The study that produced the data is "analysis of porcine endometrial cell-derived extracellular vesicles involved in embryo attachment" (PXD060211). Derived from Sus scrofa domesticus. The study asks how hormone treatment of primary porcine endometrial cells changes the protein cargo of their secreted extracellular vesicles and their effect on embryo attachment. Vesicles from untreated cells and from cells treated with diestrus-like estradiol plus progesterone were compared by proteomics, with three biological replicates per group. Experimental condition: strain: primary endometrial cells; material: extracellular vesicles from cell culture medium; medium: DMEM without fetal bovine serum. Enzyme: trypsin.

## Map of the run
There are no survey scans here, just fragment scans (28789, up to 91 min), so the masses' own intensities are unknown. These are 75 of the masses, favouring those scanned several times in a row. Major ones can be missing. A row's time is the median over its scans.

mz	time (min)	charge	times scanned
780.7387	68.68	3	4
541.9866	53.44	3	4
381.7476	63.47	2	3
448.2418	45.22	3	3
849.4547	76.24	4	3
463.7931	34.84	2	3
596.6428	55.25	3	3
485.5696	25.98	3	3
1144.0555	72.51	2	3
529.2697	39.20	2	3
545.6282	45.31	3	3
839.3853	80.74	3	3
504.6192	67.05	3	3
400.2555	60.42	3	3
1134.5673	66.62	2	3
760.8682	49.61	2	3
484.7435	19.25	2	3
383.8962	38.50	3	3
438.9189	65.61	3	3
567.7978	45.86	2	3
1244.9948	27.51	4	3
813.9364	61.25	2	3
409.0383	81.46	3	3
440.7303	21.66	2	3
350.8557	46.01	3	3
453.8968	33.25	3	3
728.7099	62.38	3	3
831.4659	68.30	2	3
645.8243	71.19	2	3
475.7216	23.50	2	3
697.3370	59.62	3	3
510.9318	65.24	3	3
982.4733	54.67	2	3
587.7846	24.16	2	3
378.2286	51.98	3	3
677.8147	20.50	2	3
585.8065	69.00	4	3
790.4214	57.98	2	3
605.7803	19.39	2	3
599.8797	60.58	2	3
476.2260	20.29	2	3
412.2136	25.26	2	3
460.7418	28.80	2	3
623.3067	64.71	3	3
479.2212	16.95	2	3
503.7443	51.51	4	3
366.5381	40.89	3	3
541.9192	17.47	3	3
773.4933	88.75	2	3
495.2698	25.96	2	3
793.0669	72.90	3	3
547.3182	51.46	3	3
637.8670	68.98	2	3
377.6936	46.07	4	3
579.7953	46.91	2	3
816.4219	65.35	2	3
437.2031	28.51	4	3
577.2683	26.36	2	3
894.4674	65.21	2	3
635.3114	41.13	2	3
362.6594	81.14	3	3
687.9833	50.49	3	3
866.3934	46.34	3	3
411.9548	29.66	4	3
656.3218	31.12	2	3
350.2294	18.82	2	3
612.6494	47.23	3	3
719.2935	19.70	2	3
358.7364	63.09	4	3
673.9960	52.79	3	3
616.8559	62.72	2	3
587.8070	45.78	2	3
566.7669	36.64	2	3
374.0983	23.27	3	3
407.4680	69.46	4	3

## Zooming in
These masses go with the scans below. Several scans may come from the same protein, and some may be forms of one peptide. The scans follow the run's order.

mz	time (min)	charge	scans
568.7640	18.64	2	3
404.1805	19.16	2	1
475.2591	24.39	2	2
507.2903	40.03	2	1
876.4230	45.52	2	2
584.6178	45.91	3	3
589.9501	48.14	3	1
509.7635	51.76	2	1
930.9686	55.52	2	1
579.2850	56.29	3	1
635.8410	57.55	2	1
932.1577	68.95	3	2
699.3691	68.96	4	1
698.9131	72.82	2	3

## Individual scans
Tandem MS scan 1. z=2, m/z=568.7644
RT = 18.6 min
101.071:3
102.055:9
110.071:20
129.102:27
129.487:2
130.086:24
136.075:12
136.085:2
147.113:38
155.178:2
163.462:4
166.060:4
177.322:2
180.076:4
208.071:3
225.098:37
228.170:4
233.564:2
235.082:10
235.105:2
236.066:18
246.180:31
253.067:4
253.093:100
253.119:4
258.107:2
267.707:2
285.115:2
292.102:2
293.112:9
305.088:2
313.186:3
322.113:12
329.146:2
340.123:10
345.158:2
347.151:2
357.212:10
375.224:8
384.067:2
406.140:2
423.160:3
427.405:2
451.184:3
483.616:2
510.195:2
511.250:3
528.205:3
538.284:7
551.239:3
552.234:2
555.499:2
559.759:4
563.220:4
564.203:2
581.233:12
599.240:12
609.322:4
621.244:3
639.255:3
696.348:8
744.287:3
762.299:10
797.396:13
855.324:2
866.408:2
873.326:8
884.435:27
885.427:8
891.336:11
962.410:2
Proposed peptide: DHSTSAYEVK - 99%
Source protein: Peptidase S1 domain-containing protein (PRSS8, A0A8D0TX74)
Annotation: 102.055 (imm(E)); 110.071 (imm(H)); 129.102 (y1-H2O); 130.086 (y1-NH3); 136.075 (imm(Y)); 147.113 (y1); 225.098 (a2); 228.170 (y2-H2O); 235.082 (b2-H2O); 235.105 (internal AY); 246.180 (y2); 253.093 (b2); 293.112 (internal YE); 322.113 (b3-H2O); 340.123 (b3); 357.212 (y3-H2O); 375.224 (y3); 423.160 (b4-H2O); 451.184 (internal SAYE); 510.195 (b5-H2O); 511.250 (y9^2); 528.205 (b5); 538.284 (y4); 559.759 (precursor-H2O^2); 581.233 (b6-H2O); 599.240 (b6); 609.322 (y5); 696.348 (y6); 744.287 (b7-H2O); 762.299 (b7); 797.396 (y7); 873.326 (b8-H2O); 884.435 (y8); 891.336 (b8)

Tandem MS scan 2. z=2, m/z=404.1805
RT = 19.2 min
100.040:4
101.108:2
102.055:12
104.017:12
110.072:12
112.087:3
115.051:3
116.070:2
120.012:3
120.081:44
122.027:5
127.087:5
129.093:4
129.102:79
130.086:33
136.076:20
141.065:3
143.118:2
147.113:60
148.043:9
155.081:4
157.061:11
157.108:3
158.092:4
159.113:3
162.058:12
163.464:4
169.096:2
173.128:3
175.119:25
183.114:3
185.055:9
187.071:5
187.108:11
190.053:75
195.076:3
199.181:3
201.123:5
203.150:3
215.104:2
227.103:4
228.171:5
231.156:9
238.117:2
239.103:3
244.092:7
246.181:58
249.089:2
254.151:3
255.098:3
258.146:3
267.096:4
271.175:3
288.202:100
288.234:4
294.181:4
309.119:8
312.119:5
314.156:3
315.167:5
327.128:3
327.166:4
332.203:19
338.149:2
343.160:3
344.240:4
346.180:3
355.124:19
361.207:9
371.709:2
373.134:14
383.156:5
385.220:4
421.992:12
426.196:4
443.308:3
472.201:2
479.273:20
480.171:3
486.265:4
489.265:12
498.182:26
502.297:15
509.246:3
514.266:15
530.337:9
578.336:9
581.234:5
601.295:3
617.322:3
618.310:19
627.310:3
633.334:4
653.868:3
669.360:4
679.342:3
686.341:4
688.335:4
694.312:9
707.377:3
Proposed peptide: [Acetyl]-M[Oxidation]EGADVK - 99%
Source protein: Large ribosomal subunit protein uL30 (A8YQT9)
Annotation: 101.108 (imm(K)); 102.055 (imm(E)); 129.102 (y1-H2O); 130.086 (y1-NH3); 147.113 (y1); 162.058 (a1); 190.053 (b1); 228.171 (y2-H2O); 244.092 (internal GAD); 246.181 (y2); 255.098 (b2-CH4SO); 312.119 (b3-CH4SO); 343.160 (internal GADV); 361.207 (y3); 373.134 (internal EGAD); 383.156 (b4-CH4SO); 489.265 (y5); 498.182 (b5-CH4SO); 618.310 (y6)

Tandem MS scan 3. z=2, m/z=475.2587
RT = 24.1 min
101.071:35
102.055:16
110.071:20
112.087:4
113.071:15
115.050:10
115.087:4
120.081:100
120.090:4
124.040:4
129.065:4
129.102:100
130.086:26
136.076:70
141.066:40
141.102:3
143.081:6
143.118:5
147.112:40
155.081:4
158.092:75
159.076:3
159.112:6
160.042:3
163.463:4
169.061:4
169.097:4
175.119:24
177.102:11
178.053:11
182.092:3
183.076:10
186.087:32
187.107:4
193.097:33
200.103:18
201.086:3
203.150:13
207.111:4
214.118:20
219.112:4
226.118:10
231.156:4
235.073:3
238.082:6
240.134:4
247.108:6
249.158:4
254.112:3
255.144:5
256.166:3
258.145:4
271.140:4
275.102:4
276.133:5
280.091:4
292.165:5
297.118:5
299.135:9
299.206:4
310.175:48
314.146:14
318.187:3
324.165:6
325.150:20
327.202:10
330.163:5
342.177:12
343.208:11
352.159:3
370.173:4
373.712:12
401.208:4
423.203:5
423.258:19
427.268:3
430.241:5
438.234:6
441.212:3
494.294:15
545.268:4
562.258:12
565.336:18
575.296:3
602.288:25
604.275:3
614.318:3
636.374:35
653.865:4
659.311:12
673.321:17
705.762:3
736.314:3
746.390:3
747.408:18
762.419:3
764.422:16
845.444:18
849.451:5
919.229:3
Proposed peptide: NAQAAALYK - 99%
Source protein: Macrophage-capping protein (A0A480LDN1)
Annotation: 101.071 (imm(Q)); 129.102 (y1-H2O); 130.086 (y1-NH3); 136.076 (imm(Y)); 147.112 (y1); 158.092 (a2); 169.061 (b2-NH3); 186.087 (b2); 214.118 (internal AAA); 256.166 (internal AAL); 271.140 (internal AQA); 292.165 (y2-H2O); 297.118 (b3-NH3); 310.175 (y2); 314.146 (b3); 327.202 (internal AAAL); 342.177 (internal AQAA); 423.258 (y3); 494.294 (y4); 565.336 (y5); 636.374 (y6); 747.408 (y7-NH3); 764.422 (y7)

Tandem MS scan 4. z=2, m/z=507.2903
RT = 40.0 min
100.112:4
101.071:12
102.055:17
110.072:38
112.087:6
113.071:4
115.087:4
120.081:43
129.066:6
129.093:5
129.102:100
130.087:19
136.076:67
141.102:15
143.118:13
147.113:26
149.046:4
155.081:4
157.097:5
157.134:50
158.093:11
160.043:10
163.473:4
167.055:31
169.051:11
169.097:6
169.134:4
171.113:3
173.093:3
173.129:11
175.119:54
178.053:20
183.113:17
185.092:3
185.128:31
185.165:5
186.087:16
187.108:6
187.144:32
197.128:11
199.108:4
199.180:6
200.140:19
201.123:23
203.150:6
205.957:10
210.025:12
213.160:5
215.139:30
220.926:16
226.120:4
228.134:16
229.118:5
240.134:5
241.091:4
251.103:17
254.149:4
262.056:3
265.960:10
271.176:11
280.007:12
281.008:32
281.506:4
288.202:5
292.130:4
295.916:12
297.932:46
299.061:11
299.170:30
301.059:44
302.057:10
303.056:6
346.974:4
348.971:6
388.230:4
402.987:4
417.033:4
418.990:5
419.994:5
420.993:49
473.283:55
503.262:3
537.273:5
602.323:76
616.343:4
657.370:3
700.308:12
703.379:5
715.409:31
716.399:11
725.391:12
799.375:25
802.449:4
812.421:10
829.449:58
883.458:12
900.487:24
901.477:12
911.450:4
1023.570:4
Proposed peptide: LANLEGQIR - 99%
Source protein: Mannose-binding protein A (MBL1, Q5U9S1)
Annotation: 101.071 (imm(Q)); 102.055 (imm(E)); 112.087 (imm(R-NH3)); 157.134 (a2); 158.093 (y1-NH3); 175.119 (y1); 185.128 (b2); 271.176 (a3); 288.202 (y2); 299.170 (b3); 473.283 (y4); 602.323 (y5); 715.409 (y6); 812.421 (y7-NH3); 829.449 (y7); 883.458 (y8-NH3); 900.487 (y8)

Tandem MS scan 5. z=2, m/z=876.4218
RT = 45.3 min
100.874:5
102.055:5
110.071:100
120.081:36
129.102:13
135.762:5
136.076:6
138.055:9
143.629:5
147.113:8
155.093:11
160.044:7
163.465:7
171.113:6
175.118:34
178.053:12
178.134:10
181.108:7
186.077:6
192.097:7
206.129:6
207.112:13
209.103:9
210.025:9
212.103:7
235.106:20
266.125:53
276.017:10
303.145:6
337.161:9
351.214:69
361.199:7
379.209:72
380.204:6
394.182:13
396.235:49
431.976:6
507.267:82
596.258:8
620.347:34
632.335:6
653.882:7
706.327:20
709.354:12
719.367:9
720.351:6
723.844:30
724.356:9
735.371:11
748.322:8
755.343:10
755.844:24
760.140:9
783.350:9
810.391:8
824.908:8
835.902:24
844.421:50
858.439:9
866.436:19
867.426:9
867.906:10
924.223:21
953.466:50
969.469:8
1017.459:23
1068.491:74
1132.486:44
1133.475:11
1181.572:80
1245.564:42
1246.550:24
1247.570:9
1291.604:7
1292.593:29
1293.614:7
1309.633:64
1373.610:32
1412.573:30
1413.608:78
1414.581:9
Proposed peptide: LGAHQLDSFSSSM[Oxidation]TVR - 99%
Source protein: Peptidase S1 domain-containing protein (PRSS8, A0A8D0TX74)
Annotation: 110.071 (imm(H)); 120.081 (imm(F)); 171.113 (b2); 175.118 (y1); 266.125 (internal GAH); 337.161 (internal AHQ); 361.199 (b4-H2O); 379.209 (b4); 394.182 (internal GAHQ); 507.267 (b5); 620.347 (b6); 632.335 (y6-CH4SO); 719.367 (y7-CH4SO); 723.844 (y13-CH4SO^2); 735.371 (b7); 755.844 (y13^2); 783.350 (y7); 844.421 (precursor-CH4SO^2); 866.436 (y8-CH4SO); 867.426 (precursor-H2O^2); 867.906 (precursor-NH3^2); 953.466 (y9-CH4SO); 969.469 (b9); 1017.459 (y9); 1068.491 (y10-CH4SO); 1132.486 (y10); 1181.572 (y11-CH4SO); 1245.564 (y11); 1309.633 (y12-CH4SO); 1373.610 (y12)

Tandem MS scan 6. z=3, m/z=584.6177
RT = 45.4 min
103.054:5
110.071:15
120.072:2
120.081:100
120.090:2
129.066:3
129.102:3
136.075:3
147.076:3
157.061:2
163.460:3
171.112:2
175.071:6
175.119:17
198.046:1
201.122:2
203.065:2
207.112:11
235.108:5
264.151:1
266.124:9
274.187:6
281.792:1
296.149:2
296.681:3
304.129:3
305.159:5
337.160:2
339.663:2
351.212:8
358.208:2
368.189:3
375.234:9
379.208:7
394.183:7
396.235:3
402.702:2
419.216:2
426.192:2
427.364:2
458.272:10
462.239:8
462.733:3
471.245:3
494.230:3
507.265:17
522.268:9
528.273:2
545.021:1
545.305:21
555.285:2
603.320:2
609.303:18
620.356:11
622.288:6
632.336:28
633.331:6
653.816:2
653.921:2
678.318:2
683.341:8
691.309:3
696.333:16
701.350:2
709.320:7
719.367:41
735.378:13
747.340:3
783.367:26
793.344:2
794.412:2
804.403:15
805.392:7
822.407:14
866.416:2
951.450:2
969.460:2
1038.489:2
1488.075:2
Same neutral mass as scan 5, at another charge and at about the same time. The peaks in common include scan 5's b2, b4, b5, b6, b7, y1 and y7.
Proposed peptide: LGAHQLDSFSSSM[Oxidation]TVR - 99%
Source protein: Peptidase S1 domain-containing protein (PRSS8, A0A8D0TX74)
Annotation: 110.071 (imm(H)); 120.081 (imm(F)); 129.066 (internal GA); 147.076 (internal SS-CO); 157.061 (internal SS-H2O); 171.112 (b2); 175.071 (internal SS); 175.119 (y1); 201.122 (internal TV); 203.065 (internal DS); 207.112 (internal SF-CO); 235.108 (internal SF); 266.124 (internal HQ); 274.187 (y2); 296.149 (y5-H2O^2); 305.159 (y5^2); 337.160 (internal AHQ); 339.663 (y6-H2O^2); 351.212 (a4); 358.208 (y3-NH3); 368.189 (b7^2); 375.234 (y3); 379.208 (b4); 394.183 (internal GAHQ); 402.702 (b8-H2O^2); 458.272 (y4-CH4SO); 507.265 (b5); 522.268 (y4); 545.305 (y5-CH4SO); 603.320 (b6-NH3); 609.303 (y5); 620.356 (b6); 632.336 (y6-CH4SO); 678.318 (y6-H2O); 696.333 (y6); 719.367 (y7-CH4SO); 735.378 (b7); 747.340 (y13-NH3^2); 783.367 (y7); 794.412 (a8); 804.403 (b8-H2O); 805.392 (b8-NH3); 822.407 (b8); 1038.489 (b10-H2O)

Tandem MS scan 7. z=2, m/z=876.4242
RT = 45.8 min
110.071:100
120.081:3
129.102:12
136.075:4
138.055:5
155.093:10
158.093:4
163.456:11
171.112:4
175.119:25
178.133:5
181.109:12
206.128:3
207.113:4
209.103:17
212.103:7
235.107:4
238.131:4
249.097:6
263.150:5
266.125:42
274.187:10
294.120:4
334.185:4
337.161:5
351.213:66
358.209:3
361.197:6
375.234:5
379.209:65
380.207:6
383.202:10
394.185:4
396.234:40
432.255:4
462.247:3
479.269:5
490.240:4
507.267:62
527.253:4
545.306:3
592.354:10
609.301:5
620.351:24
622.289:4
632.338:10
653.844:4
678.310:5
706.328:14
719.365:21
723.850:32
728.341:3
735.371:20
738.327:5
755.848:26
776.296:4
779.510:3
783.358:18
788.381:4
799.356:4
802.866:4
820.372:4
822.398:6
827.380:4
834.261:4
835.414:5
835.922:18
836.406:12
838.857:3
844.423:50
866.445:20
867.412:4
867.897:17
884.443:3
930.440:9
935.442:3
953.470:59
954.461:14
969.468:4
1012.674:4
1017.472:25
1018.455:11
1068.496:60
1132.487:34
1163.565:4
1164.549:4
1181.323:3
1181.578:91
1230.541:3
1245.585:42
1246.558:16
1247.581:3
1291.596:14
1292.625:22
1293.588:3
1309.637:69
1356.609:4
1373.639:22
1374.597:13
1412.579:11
Same neutral mass as scan 6, in a different charge state and at about the same time. The peaks in common include scan 6's b6, b7, b8, y1, y2, y3, y5 and y7.
Proposed peptide: LGAHQLDSFSSSM[Oxidation]TVR - 99%
Source protein: Peptidase S1 domain-containing protein (PRSS8, A0A8D0TX74)
Annotation: 110.071 (imm(H)); 120.081 (imm(F)); 158.093 (y1-NH3); 171.112 (b2); 175.119 (y1); 266.125 (internal GAH); 274.187 (y2); 337.161 (internal AHQ); 351.213 (a4); 358.209 (y3-NH3); 361.197 (b4-H2O); 375.234 (y3); 379.209 (b4); 394.185 (internal GAHQ); 479.269 (a5); 490.240 (b5-NH3); 507.267 (b5); 545.306 (y5-CH4SO); 592.354 (a6); 609.301 (y5); 620.351 (b6); 632.338 (y6-CH4SO); 678.310 (y12-H2O^2); 719.365 (y7-CH4SO); 723.850 (y13-CH4SO^2); 735.371 (b7); 755.848 (y13^2); 783.358 (y7); 822.398 (b8); 844.423 (precursor-CH4SO^2); 867.412 (precursor-H2O^2); 867.897 (precursor-NH3^2); 930.440 (y8); 953.470 (y9-CH4SO); 969.468 (b9); 1017.472 (y9); 1068.496 (y10-CH4SO); 1132.487 (y10); 1181.578 (y11-CH4SO); 1245.585 (y11); 1309.637 (y12-CH4SO); 1356.609 (y12-NH3); 1373.639 (y12)

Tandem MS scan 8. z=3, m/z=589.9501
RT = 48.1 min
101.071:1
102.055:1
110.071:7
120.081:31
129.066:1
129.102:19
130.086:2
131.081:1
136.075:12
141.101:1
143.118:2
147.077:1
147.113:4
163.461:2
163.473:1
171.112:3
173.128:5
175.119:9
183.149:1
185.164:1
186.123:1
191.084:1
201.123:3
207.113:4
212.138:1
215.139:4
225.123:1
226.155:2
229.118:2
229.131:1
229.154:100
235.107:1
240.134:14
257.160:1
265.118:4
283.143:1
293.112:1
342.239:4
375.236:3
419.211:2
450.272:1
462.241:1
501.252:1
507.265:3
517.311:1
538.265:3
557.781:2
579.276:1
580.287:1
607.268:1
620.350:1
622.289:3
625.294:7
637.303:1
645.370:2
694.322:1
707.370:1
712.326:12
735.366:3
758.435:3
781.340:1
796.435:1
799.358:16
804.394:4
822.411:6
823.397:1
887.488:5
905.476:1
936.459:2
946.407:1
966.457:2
Relative to scan 7, the neutral mass is about 15.99 Da heavier. Recurring here: that scan's b2, b5, b6, b7, b8, y1 and y3. Moved by the same mass: scan 7's y5 to 625.294, y7 to 799.358.
Proposed peptide: LGAHQLDSFSSSM[Dioxidation]TVR - 90%
Source protein: Peptidase S1 domain-containing protein (PRSS8, A0A8D0TX74)
Annotation: 101.071 (imm(Q)); 110.071 (imm(H)); 120.081 (imm(F)); 143.118 (a2); 171.112 (b2); 175.119 (y1); 257.160 (y2-NH3); 375.236 (y3); 507.265 (b5); 538.265 (y4); 607.268 (b12-NH3^2); 620.350 (b6); 622.289 (y11-H2O^2); 625.294 (y5); 694.322 (y6-H2O); 712.326 (y6); 735.366 (b7); 781.340 (y7-H2O); 799.358 (y7); 804.394 (b8-H2O); 822.411 (b8)

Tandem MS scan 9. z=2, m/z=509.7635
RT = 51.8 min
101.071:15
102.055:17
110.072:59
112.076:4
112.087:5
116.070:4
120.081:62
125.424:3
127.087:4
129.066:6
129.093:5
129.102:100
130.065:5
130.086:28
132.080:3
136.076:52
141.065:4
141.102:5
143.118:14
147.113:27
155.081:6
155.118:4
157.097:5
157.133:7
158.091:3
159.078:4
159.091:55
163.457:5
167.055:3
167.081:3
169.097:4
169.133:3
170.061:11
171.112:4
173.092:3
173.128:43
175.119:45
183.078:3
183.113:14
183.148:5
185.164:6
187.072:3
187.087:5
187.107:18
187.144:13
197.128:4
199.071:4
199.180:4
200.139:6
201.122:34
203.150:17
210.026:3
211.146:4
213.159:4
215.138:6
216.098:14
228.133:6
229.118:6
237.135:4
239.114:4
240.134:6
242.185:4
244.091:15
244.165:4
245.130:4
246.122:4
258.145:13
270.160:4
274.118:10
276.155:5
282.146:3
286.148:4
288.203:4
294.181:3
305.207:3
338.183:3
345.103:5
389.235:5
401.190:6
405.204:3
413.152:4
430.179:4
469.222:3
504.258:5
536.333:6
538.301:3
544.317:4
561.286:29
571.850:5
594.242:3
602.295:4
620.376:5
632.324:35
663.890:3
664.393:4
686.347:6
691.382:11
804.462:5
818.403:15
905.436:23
Proposed peptide: ISWAGDLEK - 99%
Source protein: Myelin protein zero like 1 (MPZL1, A0A8D0MUI3)
Annotation: 102.055 (imm(E)); 129.102 (y1-H2O); 130.086 (y1-NH3); 147.113 (y1); 159.091 (imm(W)); 173.128 (a2); 183.113 (b2-H2O); 201.122 (b2); 244.091 (internal AGD); 258.145 (y2-H2O); 276.155 (y2); 389.235 (y3); 401.190 (y7-NH3^2); 504.258 (y4); 561.286 (y5); 632.324 (y6); 818.403 (y7); 905.436 (y8)

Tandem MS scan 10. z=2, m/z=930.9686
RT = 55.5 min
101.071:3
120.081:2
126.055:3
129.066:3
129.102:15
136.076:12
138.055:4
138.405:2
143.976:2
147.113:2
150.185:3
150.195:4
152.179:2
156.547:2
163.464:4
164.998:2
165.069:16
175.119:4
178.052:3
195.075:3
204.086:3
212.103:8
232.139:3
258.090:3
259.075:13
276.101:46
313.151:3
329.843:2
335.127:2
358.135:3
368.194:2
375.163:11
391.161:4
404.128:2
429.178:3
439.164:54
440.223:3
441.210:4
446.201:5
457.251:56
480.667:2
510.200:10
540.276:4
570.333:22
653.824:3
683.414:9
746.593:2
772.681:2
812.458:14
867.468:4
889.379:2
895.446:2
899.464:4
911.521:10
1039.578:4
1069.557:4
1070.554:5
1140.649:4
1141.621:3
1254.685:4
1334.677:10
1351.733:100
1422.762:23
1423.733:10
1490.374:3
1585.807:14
Proposed peptide: M[Oxidation]QYAPNTQVEILPQGR - 99%
Source protein: Macrophage-capping protein (A0A480LDN1)
Annotation: 101.071 (imm(Q)); 136.076 (imm(Y)); 175.119 (y1); 212.103 (b2-CH4SO); 232.139 (y2); 258.090 (b2-H2O); 259.075 (b2-NH3); 276.101 (b2); 313.151 (internal PNT); 375.163 (b3-CH4SO); 439.164 (b3); 440.223 (y4-NH3); 441.210 (internal PNTQ); 446.201 (b4-CH4SO); 457.251 (y4); 510.200 (b4); 540.276 (internal PNTQV); 570.333 (y5); 683.414 (y6); 812.458 (y7); 911.521 (y8); 1039.578 (y9); 1140.649 (y10); 1254.685 (y11); 1351.733 (y12); 1422.762 (y13); 1585.807 (y14)

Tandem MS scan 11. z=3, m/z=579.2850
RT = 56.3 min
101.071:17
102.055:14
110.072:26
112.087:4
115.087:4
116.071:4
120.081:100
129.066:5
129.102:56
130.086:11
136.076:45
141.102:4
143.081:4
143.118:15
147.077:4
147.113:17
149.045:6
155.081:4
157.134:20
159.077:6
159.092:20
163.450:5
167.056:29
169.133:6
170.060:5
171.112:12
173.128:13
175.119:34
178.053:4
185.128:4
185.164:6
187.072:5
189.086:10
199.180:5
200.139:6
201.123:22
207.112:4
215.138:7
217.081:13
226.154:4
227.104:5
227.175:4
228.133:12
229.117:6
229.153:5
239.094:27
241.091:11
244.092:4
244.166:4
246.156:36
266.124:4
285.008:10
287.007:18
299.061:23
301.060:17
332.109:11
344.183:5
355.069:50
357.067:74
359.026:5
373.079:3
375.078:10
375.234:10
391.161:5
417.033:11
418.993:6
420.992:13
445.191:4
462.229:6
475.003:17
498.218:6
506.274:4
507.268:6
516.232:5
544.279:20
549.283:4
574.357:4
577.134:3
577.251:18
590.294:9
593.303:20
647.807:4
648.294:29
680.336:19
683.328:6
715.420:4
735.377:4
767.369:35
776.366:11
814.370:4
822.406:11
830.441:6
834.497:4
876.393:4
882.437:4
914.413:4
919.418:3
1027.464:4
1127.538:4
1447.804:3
Relative to scan 5, the neutral mass is about 16.00 Da lighter. Recurring here: scan 5's b2, b5, b7 and y1. Shifted by that mass: scan 5's y7 to 767.369.
Proposed peptide: LGAHQLDSFSSSMTVR - 99%
Source protein: Peptidase S1 domain-containing protein (PRSS8, A0A8D0TX74)
Annotation: 101.071 (imm(Q)); 110.072 (imm(H)); 112.087 (imm(R-NH3)); 120.081 (imm(F)); 143.118 (a2); 171.112 (b2); 175.119 (y1); 266.124 (internal GAH); 375.234 (y3); 506.274 (y4); 507.268 (b5); 593.303 (y5); 680.336 (y6); 735.377 (b7); 767.369 (y7); 822.406 (b8)

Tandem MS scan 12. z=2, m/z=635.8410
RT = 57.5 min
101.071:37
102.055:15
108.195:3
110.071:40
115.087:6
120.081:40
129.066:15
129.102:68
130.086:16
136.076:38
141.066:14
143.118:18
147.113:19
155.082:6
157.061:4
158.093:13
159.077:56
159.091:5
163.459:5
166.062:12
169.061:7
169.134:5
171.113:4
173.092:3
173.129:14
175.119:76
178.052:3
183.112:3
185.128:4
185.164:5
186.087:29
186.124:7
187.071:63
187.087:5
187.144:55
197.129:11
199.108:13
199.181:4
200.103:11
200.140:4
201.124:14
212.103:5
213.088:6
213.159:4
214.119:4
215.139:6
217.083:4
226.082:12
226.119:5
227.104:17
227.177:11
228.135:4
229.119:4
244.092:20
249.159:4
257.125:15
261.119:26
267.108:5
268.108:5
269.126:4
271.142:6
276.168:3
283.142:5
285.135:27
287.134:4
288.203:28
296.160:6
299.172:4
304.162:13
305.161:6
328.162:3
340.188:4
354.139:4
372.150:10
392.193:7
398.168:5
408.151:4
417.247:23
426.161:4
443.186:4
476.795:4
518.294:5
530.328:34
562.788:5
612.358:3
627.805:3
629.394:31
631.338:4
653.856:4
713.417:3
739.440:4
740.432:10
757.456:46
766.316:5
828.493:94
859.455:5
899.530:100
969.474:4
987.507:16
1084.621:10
Proposed peptide: DAGQAAQVLLER - 99%
Source protein: Ribokinase (RBKS, A0A8D1MW85)
Annotation: 101.071 (imm(Q)); 102.055 (imm(E)); 129.066 (internal AG); 158.093 (y1-NH3); 159.077 (a2); 169.061 (b2-H2O); 175.119 (y1); 185.164 (internal VL-CO); 186.087 (internal GQ); 187.071 (b2); 199.181 (internal LL-CO); 200.103 (internal QA); 200.140 (internal QV-CO); 213.159 (internal VL); 226.082 (b3-H2O); 227.177 (internal LL); 228.135 (internal QV); 244.092 (b3); 257.125 (internal AGQ); 271.142 (internal QAA); 287.134 (y2-NH3); 299.172 (internal AQV); 304.162 (y2); 328.162 (internal AGQA); 354.139 (b4-H2O); 372.150 (b4); 417.247 (y3); 426.161 (b5-NH3); 443.186 (b5); 530.328 (y4); 629.394 (y5); 739.440 (y6-H2O); 740.432 (y6-NH3); 757.456 (y6); 828.493 (y7); 899.530 (y8)

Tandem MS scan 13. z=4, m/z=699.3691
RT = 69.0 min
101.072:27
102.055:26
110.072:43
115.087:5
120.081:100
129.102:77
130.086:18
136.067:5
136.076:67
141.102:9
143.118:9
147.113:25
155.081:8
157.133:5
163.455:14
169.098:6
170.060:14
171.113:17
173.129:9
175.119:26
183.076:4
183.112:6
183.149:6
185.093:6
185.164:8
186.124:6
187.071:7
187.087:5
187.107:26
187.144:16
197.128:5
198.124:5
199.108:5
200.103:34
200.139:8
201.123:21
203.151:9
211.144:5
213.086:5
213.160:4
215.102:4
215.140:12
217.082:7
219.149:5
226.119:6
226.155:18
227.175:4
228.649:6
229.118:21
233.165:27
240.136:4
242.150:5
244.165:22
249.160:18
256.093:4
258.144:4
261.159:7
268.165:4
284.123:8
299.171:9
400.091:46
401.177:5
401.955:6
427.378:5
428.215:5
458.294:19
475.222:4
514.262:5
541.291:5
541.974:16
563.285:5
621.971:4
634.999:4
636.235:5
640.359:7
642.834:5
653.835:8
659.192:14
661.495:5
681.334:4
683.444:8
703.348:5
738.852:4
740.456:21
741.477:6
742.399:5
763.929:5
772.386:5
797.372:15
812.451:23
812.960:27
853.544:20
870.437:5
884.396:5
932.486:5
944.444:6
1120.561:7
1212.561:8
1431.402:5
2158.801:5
Proposed peptide: AQVEIVTDGEEPADM[Oxidation]IQVLGPKPTLK - 90%
Source protein: Macrophage-capping protein (A0A480LDN1)
Annotation: 101.072 (imm(Q)); 102.055 (imm(E)); 129.102 (y1-H2O); 130.086 (y1-NH3); 147.113 (y1); 183.076 (b2-NH3); 200.103 (b2); 299.171 (b3); 428.215 (b4); 458.294 (y4); 541.291 (b5); 541.974 (y15^3); 640.359 (b6); 683.444 (y6); 740.456 (y7); 763.929 (y14^2); 812.451 (y15^2); 812.960 (y15^2 isotope); 853.544 (y8); 932.486 (y17-H2O^2)

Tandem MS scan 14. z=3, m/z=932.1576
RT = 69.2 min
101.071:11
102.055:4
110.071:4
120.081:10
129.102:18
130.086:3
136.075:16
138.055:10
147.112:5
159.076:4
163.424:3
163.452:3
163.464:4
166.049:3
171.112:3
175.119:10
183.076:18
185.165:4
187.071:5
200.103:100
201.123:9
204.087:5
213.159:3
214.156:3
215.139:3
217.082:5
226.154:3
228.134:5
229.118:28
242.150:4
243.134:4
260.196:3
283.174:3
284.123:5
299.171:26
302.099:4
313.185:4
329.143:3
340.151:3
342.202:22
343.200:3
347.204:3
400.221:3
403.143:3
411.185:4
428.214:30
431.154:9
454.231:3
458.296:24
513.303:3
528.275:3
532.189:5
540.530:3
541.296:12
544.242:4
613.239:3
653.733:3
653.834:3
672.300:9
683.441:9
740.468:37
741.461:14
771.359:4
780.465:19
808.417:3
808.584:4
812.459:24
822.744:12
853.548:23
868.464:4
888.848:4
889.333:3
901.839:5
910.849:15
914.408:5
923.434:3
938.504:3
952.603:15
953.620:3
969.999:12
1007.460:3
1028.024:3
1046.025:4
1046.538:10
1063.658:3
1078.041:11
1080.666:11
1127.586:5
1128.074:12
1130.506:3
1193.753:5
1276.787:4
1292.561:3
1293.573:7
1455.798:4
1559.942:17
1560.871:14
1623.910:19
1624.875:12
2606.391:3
The same neutral mass as scan 13, at another charge and at about the same time. Shared peaks include scan 13's b4, b5, y1, y4, y6, y7, y8 and y15^2.
Proposed peptide: AQVEIVTDGEEPADM[Oxidation]IQVLGPKPTLK - 99%
Source protein: Macrophage-capping protein (A0A480LDN1)
Annotation: 101.071 (imm(Q)); 102.055 (imm(E)); 129.102 (y1-H2O); 130.086 (y1-NH3); 147.112 (y1); 159.076 (internal GE-CO); 171.112 (internal LG); 183.076 (b2-NH3); 185.165 (internal IV-CO); 187.071 (internal GE); 200.103 (b2); 201.123 (internal VT); 213.159 (internal IV); 214.156 (internal IQ-CO); 215.139 (internal TL); 217.082 (internal TD); 226.154 (internal PK); 228.134 (internal QV); 229.118 (internal VE); 242.150 (internal IQ); 243.134 (internal EI); 260.196 (y2); 283.174 (internal GPK); 284.123 (internal PAD); 299.171 (b3); 302.099 (internal DGE); 342.202 (internal VEI); 400.221 (a4); 403.143 (internal TDGE); 411.185 (b4-NH3); 428.214 (b4); 458.296 (y4); 513.303 (a5); 541.296 (b5); 544.242 (internal PADM[Oxidation]I); 672.300 (internal PADM[Oxidation]IQ); 683.441 (y6); 740.468 (y7); 780.465 (y15-CH4SO^2); 812.459 (y15^2); 853.548 (y8); 868.464 (y16-NH3^2); 952.603 (y9); 969.999 (y18^2); 1063.658 (y10-NH3); 1078.041 (y20^2); 1080.666 (y10); 1127.586 (y21^2); 1193.753 (y11); 1276.787 (y12-CH4SO); 1623.910 (y15)

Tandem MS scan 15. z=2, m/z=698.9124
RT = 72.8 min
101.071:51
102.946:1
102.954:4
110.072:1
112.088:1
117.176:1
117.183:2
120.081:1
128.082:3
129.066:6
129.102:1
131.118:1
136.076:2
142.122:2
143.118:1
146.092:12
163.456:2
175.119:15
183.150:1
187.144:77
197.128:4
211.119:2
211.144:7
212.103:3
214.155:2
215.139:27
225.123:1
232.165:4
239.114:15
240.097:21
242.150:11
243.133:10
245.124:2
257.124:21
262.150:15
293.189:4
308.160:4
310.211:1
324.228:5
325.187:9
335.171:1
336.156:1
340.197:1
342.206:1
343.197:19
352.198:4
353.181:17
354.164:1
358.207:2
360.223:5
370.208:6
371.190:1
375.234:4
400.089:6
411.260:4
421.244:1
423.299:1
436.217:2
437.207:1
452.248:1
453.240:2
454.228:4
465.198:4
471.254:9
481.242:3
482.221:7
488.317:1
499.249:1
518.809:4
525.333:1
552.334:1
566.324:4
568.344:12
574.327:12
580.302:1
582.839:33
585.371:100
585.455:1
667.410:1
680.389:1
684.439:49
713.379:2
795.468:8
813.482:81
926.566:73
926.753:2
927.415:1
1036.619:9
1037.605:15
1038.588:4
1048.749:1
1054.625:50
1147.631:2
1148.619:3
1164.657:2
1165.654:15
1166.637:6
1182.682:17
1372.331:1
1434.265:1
Proposed peptide: TLQQLEVPLISR - 99%
Source protein: Peptidase S1 domain-containing protein (PRSS8, A0A8D0TX74)
Annotation: 101.071 (imm(Q)); 112.088 (imm(R-NH3)); 175.119 (y1); 183.150 (internal PL-CO); 187.144 (a2); 197.128 (b2-H2O); 211.144 (internal PL); 214.155 (internal LQ-CO); 215.139 (b2); 225.123 (internal LE-H2O); 242.150 (internal LQ); 243.133 (internal LE); 245.124 (y2-NH3); 257.124 (internal QQ); 262.150 (y2); 310.211 (internal VPL); 324.228 (internal PLI); 325.187 (b3-H2O); 343.197 (b3); 353.181 (internal QLE-H2O); 358.207 (y3-NH3); 370.208 (internal LQQ); 371.190 (internal QLE); 375.234 (y3); 411.260 (internal PLIS); 423.299 (internal VPLI); 454.228 (b4-NH3); 471.254 (b4); 488.317 (y4); 499.249 (internal QQLE); 518.809 (y9-H2O^2); 566.324 (b5-H2O); 568.344 (y5-NH3); 582.839 (y10-H2O^2); 585.371 (y5); 667.410 (y6-NH3); 684.439 (y6); 713.379 (b6); 795.468 (y7-H2O); 813.482 (y7); 926.566 (y8); 1036.619 (y9-H2O); 1037.605 (y9-NH3); 1054.625 (y9); 1165.654 (y10-NH3); 1182.682 (y10)

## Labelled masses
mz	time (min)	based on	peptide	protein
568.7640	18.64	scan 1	DHSTSAYEVK	PRSS8
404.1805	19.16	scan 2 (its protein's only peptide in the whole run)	[Acetyl]-M[Oxidation]EGADVK	Large ribosomal subunit protein uL30 (A8YQT9) (rests on one peptide)
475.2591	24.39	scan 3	NAQAAALYK	Macrophage-capping protein (A0A480LDN1)
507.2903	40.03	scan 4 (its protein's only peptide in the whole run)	LANLEGQIR	MBL1 (rests on one peptide)
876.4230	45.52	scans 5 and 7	LGAHQLDSFSSSM[Oxidation]TVR	PRSS8
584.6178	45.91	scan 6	LGAHQLDSFSSSM[Oxidation]TVR	PRSS8
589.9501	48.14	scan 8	LGAHQLDSFSSSM[Dioxidation]TVR	PRSS8
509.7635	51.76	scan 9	ISWAGDLEK	MPZL1
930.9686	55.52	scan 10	M[Oxidation]QYAPNTQVEILPQGR	Macrophage-capping protein (A0A480LDN1)
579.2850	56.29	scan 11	LGAHQLDSFSSSMTVR	PRSS8
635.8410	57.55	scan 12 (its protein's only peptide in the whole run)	DAGQAAQVLLER	RBKS (rests on one peptide)
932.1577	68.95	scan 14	AQVEIVTDGEEPADM[Oxidation]IQVLGPKPTLK	Macrophage-capping protein (A0A480LDN1)
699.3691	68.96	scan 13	AQVEIVTDGEEPADM[Oxidation]IQVLGPKPTLK	Macrophage-capping protein (A0A480LDN1)
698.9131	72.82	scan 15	TLQQLEVPLISR	PRSS8

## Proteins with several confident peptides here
- Scans 1, 5, 6, 7, 8, 11 and 15: 3 peptides of Peptidase S1 domain-containing protein (PRSS8, A0A8D0TX74). These scans cover residues 92-117 and 189-200 of its 344 residues.
- Scans 3, 10, 13 and 14: 3 peptides of Macrophage-capping protein (A0A480LDN1). These scans cover residues 207-232, 246-254 and 321-336 of its 349 residues.